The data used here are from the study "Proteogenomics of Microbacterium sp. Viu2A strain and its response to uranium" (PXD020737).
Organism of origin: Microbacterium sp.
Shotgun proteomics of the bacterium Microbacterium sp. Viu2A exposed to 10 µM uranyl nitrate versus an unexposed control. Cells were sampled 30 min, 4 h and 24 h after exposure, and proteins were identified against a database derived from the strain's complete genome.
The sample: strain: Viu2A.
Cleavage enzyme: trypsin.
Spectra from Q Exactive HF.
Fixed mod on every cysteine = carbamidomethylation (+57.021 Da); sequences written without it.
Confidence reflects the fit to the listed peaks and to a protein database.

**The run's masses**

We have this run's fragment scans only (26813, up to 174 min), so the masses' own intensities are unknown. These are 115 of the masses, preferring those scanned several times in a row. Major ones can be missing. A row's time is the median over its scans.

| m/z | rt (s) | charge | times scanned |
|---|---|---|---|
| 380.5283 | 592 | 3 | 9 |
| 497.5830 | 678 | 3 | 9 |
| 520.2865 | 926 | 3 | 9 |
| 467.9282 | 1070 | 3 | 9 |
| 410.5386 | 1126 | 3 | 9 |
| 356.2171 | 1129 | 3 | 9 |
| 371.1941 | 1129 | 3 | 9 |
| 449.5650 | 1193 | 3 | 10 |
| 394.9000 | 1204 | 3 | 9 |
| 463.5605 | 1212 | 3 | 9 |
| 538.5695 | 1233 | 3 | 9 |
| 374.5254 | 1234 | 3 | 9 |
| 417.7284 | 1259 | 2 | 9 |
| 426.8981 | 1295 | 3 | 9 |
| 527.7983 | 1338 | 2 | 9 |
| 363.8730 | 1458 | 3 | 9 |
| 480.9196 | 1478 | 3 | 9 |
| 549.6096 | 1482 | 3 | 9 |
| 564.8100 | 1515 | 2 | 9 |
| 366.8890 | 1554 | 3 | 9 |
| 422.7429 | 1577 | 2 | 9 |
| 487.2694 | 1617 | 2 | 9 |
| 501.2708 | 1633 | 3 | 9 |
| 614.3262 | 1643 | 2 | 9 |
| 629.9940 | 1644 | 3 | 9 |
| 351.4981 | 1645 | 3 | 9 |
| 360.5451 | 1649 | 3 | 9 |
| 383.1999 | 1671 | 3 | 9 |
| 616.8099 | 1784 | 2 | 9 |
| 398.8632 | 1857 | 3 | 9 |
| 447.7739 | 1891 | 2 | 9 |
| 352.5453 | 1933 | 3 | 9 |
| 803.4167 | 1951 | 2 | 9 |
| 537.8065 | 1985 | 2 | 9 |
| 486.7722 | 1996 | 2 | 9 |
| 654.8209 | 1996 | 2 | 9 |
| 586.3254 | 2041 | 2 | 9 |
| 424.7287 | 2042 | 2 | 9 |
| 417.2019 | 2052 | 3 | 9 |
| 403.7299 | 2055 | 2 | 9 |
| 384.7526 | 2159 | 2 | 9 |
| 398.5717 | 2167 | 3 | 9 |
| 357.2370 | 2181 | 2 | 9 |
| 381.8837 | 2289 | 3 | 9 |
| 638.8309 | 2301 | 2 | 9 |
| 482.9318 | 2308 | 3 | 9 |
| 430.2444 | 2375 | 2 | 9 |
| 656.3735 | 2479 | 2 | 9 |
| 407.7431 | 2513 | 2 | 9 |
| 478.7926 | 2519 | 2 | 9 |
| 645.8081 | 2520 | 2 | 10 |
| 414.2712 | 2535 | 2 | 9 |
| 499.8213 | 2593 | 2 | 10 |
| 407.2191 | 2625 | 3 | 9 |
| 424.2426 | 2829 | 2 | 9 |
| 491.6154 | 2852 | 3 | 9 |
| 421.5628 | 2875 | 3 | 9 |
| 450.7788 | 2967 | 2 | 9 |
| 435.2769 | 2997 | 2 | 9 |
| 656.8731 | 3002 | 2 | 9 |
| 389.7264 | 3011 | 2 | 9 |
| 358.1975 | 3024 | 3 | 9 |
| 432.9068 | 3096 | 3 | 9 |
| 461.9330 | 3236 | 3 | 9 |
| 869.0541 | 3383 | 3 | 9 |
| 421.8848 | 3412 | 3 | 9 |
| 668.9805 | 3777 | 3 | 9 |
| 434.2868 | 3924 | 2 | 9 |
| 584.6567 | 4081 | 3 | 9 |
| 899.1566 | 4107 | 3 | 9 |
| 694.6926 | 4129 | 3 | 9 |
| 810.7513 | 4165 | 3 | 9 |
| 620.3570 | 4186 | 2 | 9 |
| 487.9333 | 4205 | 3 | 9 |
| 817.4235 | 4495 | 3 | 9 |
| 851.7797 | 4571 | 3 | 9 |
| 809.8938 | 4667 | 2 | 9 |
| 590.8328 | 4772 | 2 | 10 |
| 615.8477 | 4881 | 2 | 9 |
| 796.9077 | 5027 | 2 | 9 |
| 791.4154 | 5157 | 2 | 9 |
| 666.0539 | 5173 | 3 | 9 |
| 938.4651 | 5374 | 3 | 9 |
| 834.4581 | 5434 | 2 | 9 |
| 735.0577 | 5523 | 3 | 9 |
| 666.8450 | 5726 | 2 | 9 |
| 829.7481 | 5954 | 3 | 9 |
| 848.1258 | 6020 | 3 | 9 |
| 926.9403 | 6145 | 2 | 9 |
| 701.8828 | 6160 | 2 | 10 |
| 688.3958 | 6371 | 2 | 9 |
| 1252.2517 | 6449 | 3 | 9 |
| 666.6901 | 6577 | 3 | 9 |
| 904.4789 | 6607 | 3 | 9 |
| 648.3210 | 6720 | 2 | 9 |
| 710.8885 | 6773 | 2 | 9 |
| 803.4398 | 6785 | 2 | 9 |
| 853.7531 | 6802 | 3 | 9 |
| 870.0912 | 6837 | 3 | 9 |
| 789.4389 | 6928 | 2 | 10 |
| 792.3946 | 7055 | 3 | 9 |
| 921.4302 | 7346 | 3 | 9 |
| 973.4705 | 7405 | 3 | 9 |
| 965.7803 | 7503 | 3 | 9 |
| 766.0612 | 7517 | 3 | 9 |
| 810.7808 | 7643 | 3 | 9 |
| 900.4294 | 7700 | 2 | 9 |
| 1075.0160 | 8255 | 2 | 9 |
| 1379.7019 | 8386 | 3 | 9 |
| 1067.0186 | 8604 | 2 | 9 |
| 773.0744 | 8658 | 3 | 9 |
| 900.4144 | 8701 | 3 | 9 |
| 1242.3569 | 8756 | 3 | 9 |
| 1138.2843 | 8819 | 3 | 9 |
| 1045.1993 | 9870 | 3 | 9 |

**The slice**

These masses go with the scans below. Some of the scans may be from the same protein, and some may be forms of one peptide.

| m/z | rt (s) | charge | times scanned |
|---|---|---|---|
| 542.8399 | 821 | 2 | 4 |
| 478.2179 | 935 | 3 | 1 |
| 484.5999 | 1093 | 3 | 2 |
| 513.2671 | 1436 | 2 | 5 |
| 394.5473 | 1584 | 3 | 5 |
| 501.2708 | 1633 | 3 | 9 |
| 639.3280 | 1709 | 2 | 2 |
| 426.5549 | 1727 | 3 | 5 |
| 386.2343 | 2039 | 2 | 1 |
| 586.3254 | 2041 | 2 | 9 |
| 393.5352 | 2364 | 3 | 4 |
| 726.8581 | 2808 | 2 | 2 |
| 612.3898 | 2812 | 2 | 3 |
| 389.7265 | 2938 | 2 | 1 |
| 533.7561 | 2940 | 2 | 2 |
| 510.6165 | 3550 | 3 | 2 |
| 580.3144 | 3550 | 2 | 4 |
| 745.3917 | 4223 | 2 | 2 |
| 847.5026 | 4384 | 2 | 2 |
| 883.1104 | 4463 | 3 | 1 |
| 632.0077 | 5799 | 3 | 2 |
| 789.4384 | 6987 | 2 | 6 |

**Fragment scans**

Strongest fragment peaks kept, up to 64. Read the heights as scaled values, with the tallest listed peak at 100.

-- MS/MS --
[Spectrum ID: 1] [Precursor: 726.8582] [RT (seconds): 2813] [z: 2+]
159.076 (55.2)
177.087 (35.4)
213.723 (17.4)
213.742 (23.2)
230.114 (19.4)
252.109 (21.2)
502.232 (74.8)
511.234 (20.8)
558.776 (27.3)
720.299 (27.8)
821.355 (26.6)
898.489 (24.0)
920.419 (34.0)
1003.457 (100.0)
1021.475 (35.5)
Candidate: NHPNAGETVTLAASA 0.90
Peak annotations: 177.087 -> y2; 252.109 -> b2; 720.299 -> b7; 821.355 -> b8; 920.419 -> b9; 1021.475 -> b10; 511.234 -> b10(2+); 159.076 -> y2-H2O; 230.114 -> y3-H2O; 1003.457 -> b10-H2O; 502.232 -> b10-H2O(2+); 558.776 -> b11-H2O(2+)

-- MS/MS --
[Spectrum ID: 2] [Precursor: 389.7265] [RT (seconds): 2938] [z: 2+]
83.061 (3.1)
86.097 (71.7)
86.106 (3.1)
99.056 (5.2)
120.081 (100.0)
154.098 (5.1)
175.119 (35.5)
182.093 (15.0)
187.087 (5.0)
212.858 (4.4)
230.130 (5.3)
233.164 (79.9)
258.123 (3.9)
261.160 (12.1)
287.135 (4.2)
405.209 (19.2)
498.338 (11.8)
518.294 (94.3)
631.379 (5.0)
Candidate: not identified

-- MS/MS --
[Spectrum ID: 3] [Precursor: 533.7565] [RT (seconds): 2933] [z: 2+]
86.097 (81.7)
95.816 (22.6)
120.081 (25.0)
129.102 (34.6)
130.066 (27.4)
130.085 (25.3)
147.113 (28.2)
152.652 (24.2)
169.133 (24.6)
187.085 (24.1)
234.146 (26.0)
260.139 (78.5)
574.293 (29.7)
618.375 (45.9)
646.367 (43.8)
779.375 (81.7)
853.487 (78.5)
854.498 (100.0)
Candidate: TWTSELDSK 0.90
Peak annotations: 147.113 -> y1; 234.146 -> y2; 779.375 -> y7; 129.102 -> y1-H2O; 130.085 -> y1-NH3; 260.139 -> a2; 86.097 -> imm(L/I)

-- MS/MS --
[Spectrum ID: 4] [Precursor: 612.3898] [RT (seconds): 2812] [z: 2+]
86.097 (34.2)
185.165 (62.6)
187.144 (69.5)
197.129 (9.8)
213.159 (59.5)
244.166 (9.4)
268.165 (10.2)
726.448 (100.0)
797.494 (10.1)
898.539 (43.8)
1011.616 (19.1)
Candidate: VLLTAPGKSPLK 0.90
Peak annotations: 726.448 -> y7; 898.539 -> y9; 1011.616 -> y10; 213.159 -> b2; 185.165 -> a2; 86.097 -> imm(L/I)

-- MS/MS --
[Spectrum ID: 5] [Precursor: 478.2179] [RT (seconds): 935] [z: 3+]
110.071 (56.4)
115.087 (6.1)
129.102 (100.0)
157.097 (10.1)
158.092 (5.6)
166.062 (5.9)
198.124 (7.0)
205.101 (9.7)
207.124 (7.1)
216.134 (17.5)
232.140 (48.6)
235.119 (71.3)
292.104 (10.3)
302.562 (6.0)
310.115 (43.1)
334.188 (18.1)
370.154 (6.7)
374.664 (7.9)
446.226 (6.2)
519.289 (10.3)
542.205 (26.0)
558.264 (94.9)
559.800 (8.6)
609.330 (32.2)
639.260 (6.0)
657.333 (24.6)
Candidate: TMHGDPHVPNDGR 0.99
Peak annotations: 232.140 -> y2; 558.264 -> y5; 657.333 -> y6; 446.226 -> y8(2+); 370.154 -> b3; 542.205 -> b5; 639.260 -> b6; 158.092 -> y1-NH3; 205.101 -> a2; 207.124 -> internal-PH-CO; 235.119 -> internal-PH; 310.115 -> internal-HGD; 334.188 -> internal-PHV; 110.071 -> imm(H)

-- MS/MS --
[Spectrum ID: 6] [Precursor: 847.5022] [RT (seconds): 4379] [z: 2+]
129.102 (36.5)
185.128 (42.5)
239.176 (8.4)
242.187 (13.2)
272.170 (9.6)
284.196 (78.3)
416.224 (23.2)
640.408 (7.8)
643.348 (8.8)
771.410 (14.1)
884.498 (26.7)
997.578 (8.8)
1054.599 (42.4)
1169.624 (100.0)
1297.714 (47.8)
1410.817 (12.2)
Candidate: IAVLKDGLLQQVGSPR 0.99
Peak annotations: 272.170 -> y2; 416.224 -> y4; 643.348 -> y6; 771.410 -> y7; 884.498 -> y8; 997.578 -> y9; 1054.599 -> y10; 1169.624 -> y11; 1297.714 -> y12; 1410.817 -> y13; 185.128 -> b2; 284.196 -> b3; 640.408 -> b6; 242.187 -> internal-LK

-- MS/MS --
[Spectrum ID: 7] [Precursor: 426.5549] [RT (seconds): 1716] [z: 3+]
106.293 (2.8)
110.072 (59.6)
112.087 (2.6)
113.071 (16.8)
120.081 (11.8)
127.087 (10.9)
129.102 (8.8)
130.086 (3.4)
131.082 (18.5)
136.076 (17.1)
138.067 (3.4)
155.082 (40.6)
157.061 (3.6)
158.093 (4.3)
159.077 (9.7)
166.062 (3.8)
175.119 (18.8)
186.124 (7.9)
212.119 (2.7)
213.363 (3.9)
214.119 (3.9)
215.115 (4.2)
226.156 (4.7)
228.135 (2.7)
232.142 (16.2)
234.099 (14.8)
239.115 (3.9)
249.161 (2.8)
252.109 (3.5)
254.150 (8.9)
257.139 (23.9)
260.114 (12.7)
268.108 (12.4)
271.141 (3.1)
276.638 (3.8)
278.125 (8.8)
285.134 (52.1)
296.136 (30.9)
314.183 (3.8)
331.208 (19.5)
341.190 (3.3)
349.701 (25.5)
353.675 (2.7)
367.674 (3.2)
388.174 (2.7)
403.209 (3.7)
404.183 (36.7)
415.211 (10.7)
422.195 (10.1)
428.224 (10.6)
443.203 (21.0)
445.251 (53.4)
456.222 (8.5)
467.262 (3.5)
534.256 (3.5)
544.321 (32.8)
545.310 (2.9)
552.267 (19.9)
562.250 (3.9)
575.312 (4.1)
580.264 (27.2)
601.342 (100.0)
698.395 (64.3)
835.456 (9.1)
Candidate: GTHFHPGVNVGR 0.99
Peak annotations: 175.119 -> y1; 232.142 -> y2; 331.208 -> y3; 445.251 -> y4; 544.321 -> y5; 601.342 -> y6; 698.395 -> y7; 349.701 -> y7(2+); 835.456 -> y8; 159.077 -> b2; 296.136 -> b3; 443.203 -> b4; 580.264 -> b5; 367.674 -> b7(2+); 552.267 -> b11(2+); 158.093 -> y1-NH3; 215.115 -> y2-NH3; 314.183 -> y3-NH3; 428.224 -> y4-NH3; 341.190 -> y7-NH3(2+); 278.125 -> b3-H2O; 562.250 -> b5-H2O; 131.082 -> a2; 415.211 -> a4; 127.087 -> internal-PG-CO; 155.082 -> internal-PG; 186.124 -> internal-VN-CO; 214.119 -> internal-VN; 239.115 -> internal-TH; 254.150 -> internal-PGV; 257.139 -> internal-HF-CO; 271.141 -> internal-GVN; 285.134 -> internal-HF; 422.195 -> internal-HFH; 467.262 -> internal-PGVNV; 110.072 -> imm(H); 112.087 -> imm(R-NH3); 120.081 -> imm(F)

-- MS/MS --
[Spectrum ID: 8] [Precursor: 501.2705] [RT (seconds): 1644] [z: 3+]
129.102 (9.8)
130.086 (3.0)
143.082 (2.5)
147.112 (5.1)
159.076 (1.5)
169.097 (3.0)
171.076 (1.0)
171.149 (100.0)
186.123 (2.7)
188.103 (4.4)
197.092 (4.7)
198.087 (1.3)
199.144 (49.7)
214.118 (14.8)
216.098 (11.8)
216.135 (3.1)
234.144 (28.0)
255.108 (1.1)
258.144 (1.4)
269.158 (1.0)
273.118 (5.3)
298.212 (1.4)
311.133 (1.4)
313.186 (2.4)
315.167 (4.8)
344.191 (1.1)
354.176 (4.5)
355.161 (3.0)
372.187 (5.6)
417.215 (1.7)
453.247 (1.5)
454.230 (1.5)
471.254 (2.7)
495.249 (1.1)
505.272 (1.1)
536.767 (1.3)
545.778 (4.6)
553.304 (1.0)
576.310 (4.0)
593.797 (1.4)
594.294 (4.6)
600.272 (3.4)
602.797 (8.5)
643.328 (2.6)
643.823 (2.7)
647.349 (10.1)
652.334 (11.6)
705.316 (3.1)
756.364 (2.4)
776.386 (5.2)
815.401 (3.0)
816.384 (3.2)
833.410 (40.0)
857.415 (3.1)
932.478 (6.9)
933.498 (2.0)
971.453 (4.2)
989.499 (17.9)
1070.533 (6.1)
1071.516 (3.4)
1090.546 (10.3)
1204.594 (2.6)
Candidate: VVVNTGVGEAARDSK 0.99
Peak annotations: 147.112 -> y1; 234.144 -> y2; 505.272 -> y4; 576.310 -> y5; 647.349 -> y6; 776.386 -> y7; 833.410 -> y8; 932.478 -> y9; 989.499 -> y10; 495.249 -> y10(2+); 1090.546 -> y11; 545.778 -> y11(2+); 1204.594 -> y12; 602.797 -> y12(2+); 652.334 -> y13(2+); 199.144 -> b2; 298.212 -> b3; 129.102 -> y1-H2O; 130.086 -> y1-NH3; 216.135 -> y2-H2O; 815.401 -> y8-H2O; 816.384 -> y8-NH3; 536.767 -> y11-H2O(2+); 593.797 -> y12-H2O(2+); 643.328 -> y13-H2O(2+); 643.823 -> y13-NH3(2+); 171.149 -> a2; 143.082 -> internal-AA; 159.076 -> internal-TG; 186.123 -> internal-VN-CO; 188.103 -> internal-NT-CO; 198.087 -> internal-NT-H2O; 214.118 -> internal-VN; 216.098 -> internal-NT; 255.108 -> internal-NTG-H2O; 258.144 -> internal-TGV; 273.118 -> internal-NTG; 313.186 -> internal-VVN; 315.167 -> internal-VNT; 372.187 -> internal-VNTG

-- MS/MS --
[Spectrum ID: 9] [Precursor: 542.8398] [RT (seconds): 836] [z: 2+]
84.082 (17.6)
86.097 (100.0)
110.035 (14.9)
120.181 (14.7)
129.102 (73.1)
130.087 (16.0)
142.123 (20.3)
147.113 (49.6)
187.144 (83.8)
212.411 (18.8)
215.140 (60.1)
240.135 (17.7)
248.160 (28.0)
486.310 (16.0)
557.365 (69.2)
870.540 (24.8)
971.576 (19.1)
Candidate: ITGQKPIVTK 0.99
Peak annotations: 147.113 -> y1; 248.160 -> y2; 557.365 -> y5; 870.540 -> y8; 215.140 -> b2; 129.102 -> y1-H2O; 130.087 -> y1-NH3; 187.144 -> a2; 84.082 -> imm(K-NH3); 86.097 -> imm(L/I)

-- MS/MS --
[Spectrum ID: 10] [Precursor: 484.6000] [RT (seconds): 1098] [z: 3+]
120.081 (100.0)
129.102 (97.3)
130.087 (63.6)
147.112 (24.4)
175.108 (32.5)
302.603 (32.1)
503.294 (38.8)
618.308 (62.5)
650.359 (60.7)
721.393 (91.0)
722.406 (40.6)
Candidate: TTDKATLAFNNKK 0.90
Peak annotations: 147.112 -> y1; 503.294 -> y4; 650.359 -> y5; 721.393 -> y6; 618.308 -> b6; 129.102 -> y1-H2O; 130.087 -> y1-NH3; 175.108 -> a2; 120.081 -> imm(F)

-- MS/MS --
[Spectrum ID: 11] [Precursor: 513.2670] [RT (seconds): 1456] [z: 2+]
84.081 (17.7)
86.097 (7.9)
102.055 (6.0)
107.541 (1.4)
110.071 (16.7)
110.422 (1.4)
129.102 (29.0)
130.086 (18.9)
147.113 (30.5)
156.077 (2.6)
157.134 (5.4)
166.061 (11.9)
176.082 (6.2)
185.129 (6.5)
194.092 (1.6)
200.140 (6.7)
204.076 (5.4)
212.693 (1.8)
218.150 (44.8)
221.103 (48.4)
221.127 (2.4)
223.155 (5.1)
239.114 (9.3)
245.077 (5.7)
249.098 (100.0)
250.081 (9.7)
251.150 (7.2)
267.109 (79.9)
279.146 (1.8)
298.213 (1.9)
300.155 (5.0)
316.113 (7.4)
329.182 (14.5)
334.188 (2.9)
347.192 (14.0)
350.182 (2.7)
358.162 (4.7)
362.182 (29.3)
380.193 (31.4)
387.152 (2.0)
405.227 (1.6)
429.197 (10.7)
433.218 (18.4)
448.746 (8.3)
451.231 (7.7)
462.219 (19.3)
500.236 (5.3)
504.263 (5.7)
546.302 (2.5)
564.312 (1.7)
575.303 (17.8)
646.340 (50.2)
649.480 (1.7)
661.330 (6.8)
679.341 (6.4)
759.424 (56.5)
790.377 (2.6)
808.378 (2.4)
Candidate: EHLAIDEAK 0.99
Peak annotations: 147.113 -> y1; 218.150 -> y2; 347.192 -> y3; 462.219 -> y4; 575.303 -> y5; 646.340 -> y6; 759.424 -> y7; 448.746 -> y8(2+); 267.109 -> b2; 380.193 -> b3; 451.231 -> b4; 564.312 -> b5; 679.341 -> b6; 808.378 -> b7; 129.102 -> y1-H2O; 130.086 -> y1-NH3; 200.140 -> y2-H2O; 329.182 -> y3-H2O; 279.146 -> y5-H2O(2+); 249.098 -> b2-H2O; 362.182 -> b3-H2O; 433.218 -> b4-H2O; 546.302 -> b5-H2O; 661.330 -> b6-H2O; 790.377 -> b7-H2O; 102.055 -> a1; 239.114 -> a2; 504.263 -> parent-H2O(2+); 157.134 -> internal-LA-CO; 185.129 -> internal-LA; 223.155 -> internal-HL-CO; 245.077 -> internal-DE; 251.150 -> internal-HL; 298.213 -> internal-LAI; 300.155 -> internal-AID; 316.113 -> internal-DEA; 358.162 -> internal-IDE; 429.197 -> internal-AIDE; 84.081 -> imm(K-NH3); 86.097 -> imm(L/I); 110.071 -> imm(H)

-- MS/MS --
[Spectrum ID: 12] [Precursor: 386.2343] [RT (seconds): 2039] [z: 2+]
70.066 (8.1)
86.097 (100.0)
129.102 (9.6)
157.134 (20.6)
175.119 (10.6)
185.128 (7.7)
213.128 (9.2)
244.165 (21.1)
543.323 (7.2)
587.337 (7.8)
Candidate: LAITEPK 0.80 / another sequence or form 0.20
Peak annotations: 244.165 -> y2; 587.337 -> y5; 185.128 -> b2; 129.102 -> y1-H2O; 157.134 -> a2; 70.066 -> imm(P); 86.097 -> imm(L/I)

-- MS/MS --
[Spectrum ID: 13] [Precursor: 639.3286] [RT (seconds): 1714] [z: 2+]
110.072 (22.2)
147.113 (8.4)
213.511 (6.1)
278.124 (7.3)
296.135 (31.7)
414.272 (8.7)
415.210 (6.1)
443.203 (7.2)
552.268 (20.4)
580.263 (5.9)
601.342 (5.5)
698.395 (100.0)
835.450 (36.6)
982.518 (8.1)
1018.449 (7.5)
Same neutral mass as scan 7, in a different charge state and at about the same time. Shared peaks include scan 7's b3, b4, b5, b11(2+), y6, y7 and y8.
Candidate: GTHFHPGVNVGR 0.90
Peak annotations: 601.342 -> y6; 698.395 -> y7; 835.450 -> y8; 982.518 -> y9; 296.135 -> b3; 443.203 -> b4; 580.263 -> b5; 552.268 -> b11(2+); 278.124 -> b3-H2O; 415.210 -> a4; 110.072 -> imm(H)

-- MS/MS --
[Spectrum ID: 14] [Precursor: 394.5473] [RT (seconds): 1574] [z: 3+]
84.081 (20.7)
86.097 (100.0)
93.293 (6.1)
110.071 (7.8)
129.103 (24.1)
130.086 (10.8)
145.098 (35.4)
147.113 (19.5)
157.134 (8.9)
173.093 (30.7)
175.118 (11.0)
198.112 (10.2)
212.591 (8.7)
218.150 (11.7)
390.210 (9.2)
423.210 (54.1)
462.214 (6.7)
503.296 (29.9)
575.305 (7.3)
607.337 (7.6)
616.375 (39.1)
Against scan 11, the neutral mass is about 156.10 Da heavier. Shared peaks include that scan's y1, y2 and y5. Shifted by that mass: that scan's b2 to 423.210 (b3 here), b4 to 607.337 (b5 here).
Candidate: REHLAIDEAK 0.99
Peak annotations: 147.113 -> y1; 218.150 -> y2; 575.305 -> y5; 423.210 -> b3; 607.337 -> b5; 129.103 -> y1-H2O; 130.086 -> y1-NH3; 84.081 -> imm(K-NH3); 86.097 -> imm(L/I); 110.071 -> imm(H)

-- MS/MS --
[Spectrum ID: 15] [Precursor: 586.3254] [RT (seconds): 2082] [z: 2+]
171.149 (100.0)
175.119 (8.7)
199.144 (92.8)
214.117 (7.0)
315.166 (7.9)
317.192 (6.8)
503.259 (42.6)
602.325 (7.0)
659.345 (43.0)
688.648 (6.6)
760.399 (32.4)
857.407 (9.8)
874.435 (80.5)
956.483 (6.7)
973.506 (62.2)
Against scan 8, the neutral mass is about 330.15 Da lighter. Recurring here: that scan's b2. Moved by the same mass: scan 8's y4 to 175.119 (y1 here), y6 to 317.192 (y3 here), y8 to 503.259 (y5 here), y9 to 602.325 (y6 here), y10 to 659.345 (y7 here).
Candidate: VVVNTGVGEAAR 0.99
Peak annotations: 175.119 -> y1; 317.192 -> y3; 503.259 -> y5; 602.325 -> y6; 659.345 -> y7; 760.399 -> y8; 874.435 -> y9; 973.506 -> y10; 199.144 -> b2; 857.407 -> y9-NH3; 956.483 -> y10-NH3; 171.149 -> a2; 214.117 -> internal-VN; 315.166 -> internal-VNT

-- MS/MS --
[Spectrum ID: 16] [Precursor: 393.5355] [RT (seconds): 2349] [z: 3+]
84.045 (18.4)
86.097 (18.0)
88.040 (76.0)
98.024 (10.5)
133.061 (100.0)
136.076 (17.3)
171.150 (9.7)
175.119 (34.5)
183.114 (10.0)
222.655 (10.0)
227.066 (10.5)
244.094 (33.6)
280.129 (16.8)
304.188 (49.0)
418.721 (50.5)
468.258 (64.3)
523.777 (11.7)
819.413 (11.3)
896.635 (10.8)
Candidate: DQVNDYLRR 0.99
Peak annotations: 175.119 -> y1; 222.655 -> y3(2+); 304.188 -> y4(2+); 418.721 -> y6(2+); 468.258 -> y7(2+); 244.094 -> b2; 819.413 -> y6-NH3; 523.777 -> y8-NH3(2+); 227.066 -> b2-NH3; 88.040 -> a1; 84.045 -> imm(Q-NH3); 86.097 -> imm(L/I); 136.076 -> imm(Y)

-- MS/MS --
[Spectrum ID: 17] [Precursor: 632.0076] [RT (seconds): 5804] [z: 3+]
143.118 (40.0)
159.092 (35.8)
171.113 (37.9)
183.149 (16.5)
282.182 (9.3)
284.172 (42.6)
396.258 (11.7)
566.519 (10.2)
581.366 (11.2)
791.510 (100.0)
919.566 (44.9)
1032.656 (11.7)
Candidate: VADTWSDSLGAPLAIIHK 0.90
Peak annotations: 284.172 -> y2; 581.366 -> y5; 791.510 -> y7; 396.258 -> y7(2+); 919.566 -> y9; 1032.656 -> y10; 171.113 -> b2; 143.118 -> a2; 282.182 -> internal-APL; 159.092 -> imm(W)

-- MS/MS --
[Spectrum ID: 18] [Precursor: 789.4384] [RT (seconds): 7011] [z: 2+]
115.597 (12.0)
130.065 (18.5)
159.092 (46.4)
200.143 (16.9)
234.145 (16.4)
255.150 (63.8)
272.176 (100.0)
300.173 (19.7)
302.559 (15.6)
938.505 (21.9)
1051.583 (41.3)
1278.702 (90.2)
Candidate: WLGGLLTNFQTISK 0.90
Peak annotations: 234.145 -> y2; 938.505 -> y8; 1051.583 -> y9; 1278.702 -> y12; 300.173 -> b2; 272.176 -> a2; 159.092 -> imm(W)

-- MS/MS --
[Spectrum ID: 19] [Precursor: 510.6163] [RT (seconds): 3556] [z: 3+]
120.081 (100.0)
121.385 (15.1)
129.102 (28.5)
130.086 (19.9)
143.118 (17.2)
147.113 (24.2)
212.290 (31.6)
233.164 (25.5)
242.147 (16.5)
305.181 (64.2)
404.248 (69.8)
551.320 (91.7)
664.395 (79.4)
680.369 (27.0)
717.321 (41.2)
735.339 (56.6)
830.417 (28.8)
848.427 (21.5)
Candidate: ETVAHGGTILFVGTK 0.90
Peak annotations: 147.113 -> y1; 305.181 -> y3; 404.248 -> y4; 551.320 -> y5; 664.395 -> y6; 129.102 -> y1-H2O; 130.086 -> y1-NH3; 735.339 -> b8-H2O; 848.427 -> b9-H2O; 120.081 -> imm(F)

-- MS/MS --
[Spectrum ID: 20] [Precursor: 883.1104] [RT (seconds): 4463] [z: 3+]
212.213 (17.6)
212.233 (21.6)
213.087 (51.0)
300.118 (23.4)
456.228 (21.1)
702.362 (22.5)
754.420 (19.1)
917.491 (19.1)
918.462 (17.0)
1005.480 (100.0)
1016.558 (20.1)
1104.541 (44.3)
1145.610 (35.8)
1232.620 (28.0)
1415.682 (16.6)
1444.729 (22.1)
Candidate: LRQQIDYVESPDVVSTDFVGSHR 0.90
Peak annotations: 456.228 -> y4; 702.362 -> y6; 1005.480 -> y9; 1104.541 -> y10; 1415.682 -> y13; 754.420 -> b6; 917.491 -> b7; 1016.558 -> b8; 1145.610 -> b9; 1232.620 -> b10; 1444.729 -> b12; 213.087 -> internal-PD; 300.118 -> internal-SPD

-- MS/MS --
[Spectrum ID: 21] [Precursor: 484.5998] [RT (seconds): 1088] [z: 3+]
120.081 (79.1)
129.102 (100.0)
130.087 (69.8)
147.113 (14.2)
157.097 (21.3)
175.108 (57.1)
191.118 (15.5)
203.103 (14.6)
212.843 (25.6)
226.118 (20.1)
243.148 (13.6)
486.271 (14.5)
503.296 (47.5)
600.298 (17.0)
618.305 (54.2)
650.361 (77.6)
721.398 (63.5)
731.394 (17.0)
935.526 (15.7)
Same precursor as scan 10 and at about the same time. The peaks in common include that scan's b6, y1, y4, y5 and y6.
Candidate: TTDKATLAFNNKK 0.99
Peak annotations: 147.113 -> y1; 503.296 -> y4; 650.361 -> y5; 721.398 -> y6; 935.526 -> y8; 203.103 -> b2; 618.305 -> b6; 731.394 -> b7; 129.102 -> y1-H2O; 130.087 -> y1-NH3; 486.271 -> y4-NH3; 600.298 -> b6-H2O; 175.108 -> a2; 120.081 -> imm(F)

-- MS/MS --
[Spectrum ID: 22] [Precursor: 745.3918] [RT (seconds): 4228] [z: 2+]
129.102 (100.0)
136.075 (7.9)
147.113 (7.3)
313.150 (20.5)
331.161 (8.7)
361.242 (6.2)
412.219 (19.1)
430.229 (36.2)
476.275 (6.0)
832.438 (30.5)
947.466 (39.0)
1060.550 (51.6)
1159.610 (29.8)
Candidate: DSKVIDGAVEDLTK 0.99
Peak annotations: 147.113 -> y1; 361.242 -> y3; 476.275 -> y4; 832.438 -> y8; 947.466 -> y9; 1060.550 -> y10; 1159.610 -> y11; 331.161 -> b3; 430.229 -> b4; 129.102 -> y1-H2O; 313.150 -> b3-H2O; 412.219 -> b4-H2O

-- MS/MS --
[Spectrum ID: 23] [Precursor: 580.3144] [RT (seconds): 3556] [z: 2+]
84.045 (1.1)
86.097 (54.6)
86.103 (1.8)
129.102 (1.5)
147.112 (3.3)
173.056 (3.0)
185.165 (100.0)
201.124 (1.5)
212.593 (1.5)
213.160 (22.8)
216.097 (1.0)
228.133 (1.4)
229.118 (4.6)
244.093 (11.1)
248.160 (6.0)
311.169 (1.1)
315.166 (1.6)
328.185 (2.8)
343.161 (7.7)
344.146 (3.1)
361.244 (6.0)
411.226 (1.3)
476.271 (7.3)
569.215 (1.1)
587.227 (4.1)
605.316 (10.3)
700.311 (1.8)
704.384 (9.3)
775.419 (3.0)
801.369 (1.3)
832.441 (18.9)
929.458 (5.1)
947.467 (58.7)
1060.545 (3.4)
Against scan 22, the neutral mass is about 330.15 Da lighter. The peaks in common include scan 22's y1, y3, y4, y8, y9 and y10.
Candidate: VIDGAVEDLTK 0.99
Peak annotations: 147.112 -> y1; 248.160 -> y2; 361.244 -> y3; 476.271 -> y4; 605.316 -> y5; 704.384 -> y6; 775.419 -> y7; 832.441 -> y8; 947.467 -> y9; 1060.545 -> y10; 213.160 -> b2; 328.185 -> b3; 129.102 -> y1-H2O; 929.458 -> y9-H2O; 185.165 -> a2; 173.056 -> internal-DG; 201.124 -> internal-ID-CO; 228.133 -> internal-GAV; 229.118 -> internal-ID; 244.093 -> internal-DGA; 343.161 -> internal-DGAV; 344.146 -> internal-VED; 84.045 -> imm(E-H2O); 86.097 -> imm(L/I)

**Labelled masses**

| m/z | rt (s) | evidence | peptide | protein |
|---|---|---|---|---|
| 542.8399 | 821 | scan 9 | ITGQKPIVTK | rplE |
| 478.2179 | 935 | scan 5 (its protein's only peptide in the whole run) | TMHGDPHVPNDGR | Methionine aminopeptidase (A0A4Y4B6L1) (rests on one peptide) |
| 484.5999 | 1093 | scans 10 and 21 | TTDKATLAFNNKK | ABC transporter substrate-binding protein (A0AAD3ZZX5) |
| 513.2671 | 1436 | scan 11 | EHLAIDEAK | rpsB |
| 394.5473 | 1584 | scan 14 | REHLAIDEAK | rpsB |
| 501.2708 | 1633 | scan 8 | VVVNTGVGEAARDSK | rplE |
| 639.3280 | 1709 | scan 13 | GTHFHPGVNVGR | rpmA |
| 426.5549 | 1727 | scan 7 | GTHFHPGVNVGR | rpmA |
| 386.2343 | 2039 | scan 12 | LAITEPK (uncertain) | Aldose 1-epimerase family protein (A0AAJ5VC82), if the peptide is right |
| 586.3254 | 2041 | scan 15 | VVVNTGVGEAAR | rplE |
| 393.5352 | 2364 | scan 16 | DQVNDYLRR | Glyceraldehyde-3-phosphate dehydrogenase (A0AAD3ZZN4) |
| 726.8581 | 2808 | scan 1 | NHPNAGETVTLAASA | ugpC |
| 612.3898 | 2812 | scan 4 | VLLTAPGKSPLK | Glyceraldehyde-3-phosphate dehydrogenase (A0AAD3ZZN4) |
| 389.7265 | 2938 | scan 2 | no label | - |
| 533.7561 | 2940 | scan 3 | TWTSELDSK | Sugar ABC transporter substrate-binding protein (A0AAD3ZYE5) |
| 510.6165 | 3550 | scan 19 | ETVAHGGTILFVGTK | rpsB |
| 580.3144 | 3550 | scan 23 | VIDGAVEDLTK | rplE |
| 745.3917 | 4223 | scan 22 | DSKVIDGAVEDLTK | rplE |
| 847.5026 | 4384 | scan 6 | IAVLKDGLLQQVGSPR | ugpC |
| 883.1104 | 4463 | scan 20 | LRQQIDYVESPDVVSTDFVGSHR | Glyceraldehyde-3-phosphate dehydrogenase (A0AAD3ZZN4) |
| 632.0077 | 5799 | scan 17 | VADTWSDSLGAPLAIIHK | Ribose-phosphate diphosphokinase (A0ACD4B9B2) |
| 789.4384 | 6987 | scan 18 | WLGGLLTNFQTISK | rpsB |

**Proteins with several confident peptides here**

- Scans 1 and 6: 2 peptides of Sn-glycerol-3-phosphate ABC transporter ATP-binding protein UgpC (ugpC, A0ACD4B422, Microbacterium maritypicum). These scans cover residues 206-221 and 331-345 of its 367 residues.
- Scans 4, 16 and 20: 3 peptides of Glyceraldehyde-3-phosphate dehydrogenase (F6W70_04825, A0AAD3ZZN4, Microbacterium maritypicum). These scans cover residues 251-262, 388-396 and 403-425 of its 482 residues.
- Scans 8, 9, 15, 22 and 23: 5 peptides of 50S ribosomal protein L5 (rplE, A0ACD4B3S2, Microbacterium maritypicum). These scans cover residues 46-81 of its 196 residues.
- Scans 11, 14, 18 and 19: 4 peptides of 30S ribosomal protein S2 (rpsB, A0ACD4B1K3, Microbacterium maritypicum). These scans cover residues 59-73, 96-109 and 169-178 of its 316 residues.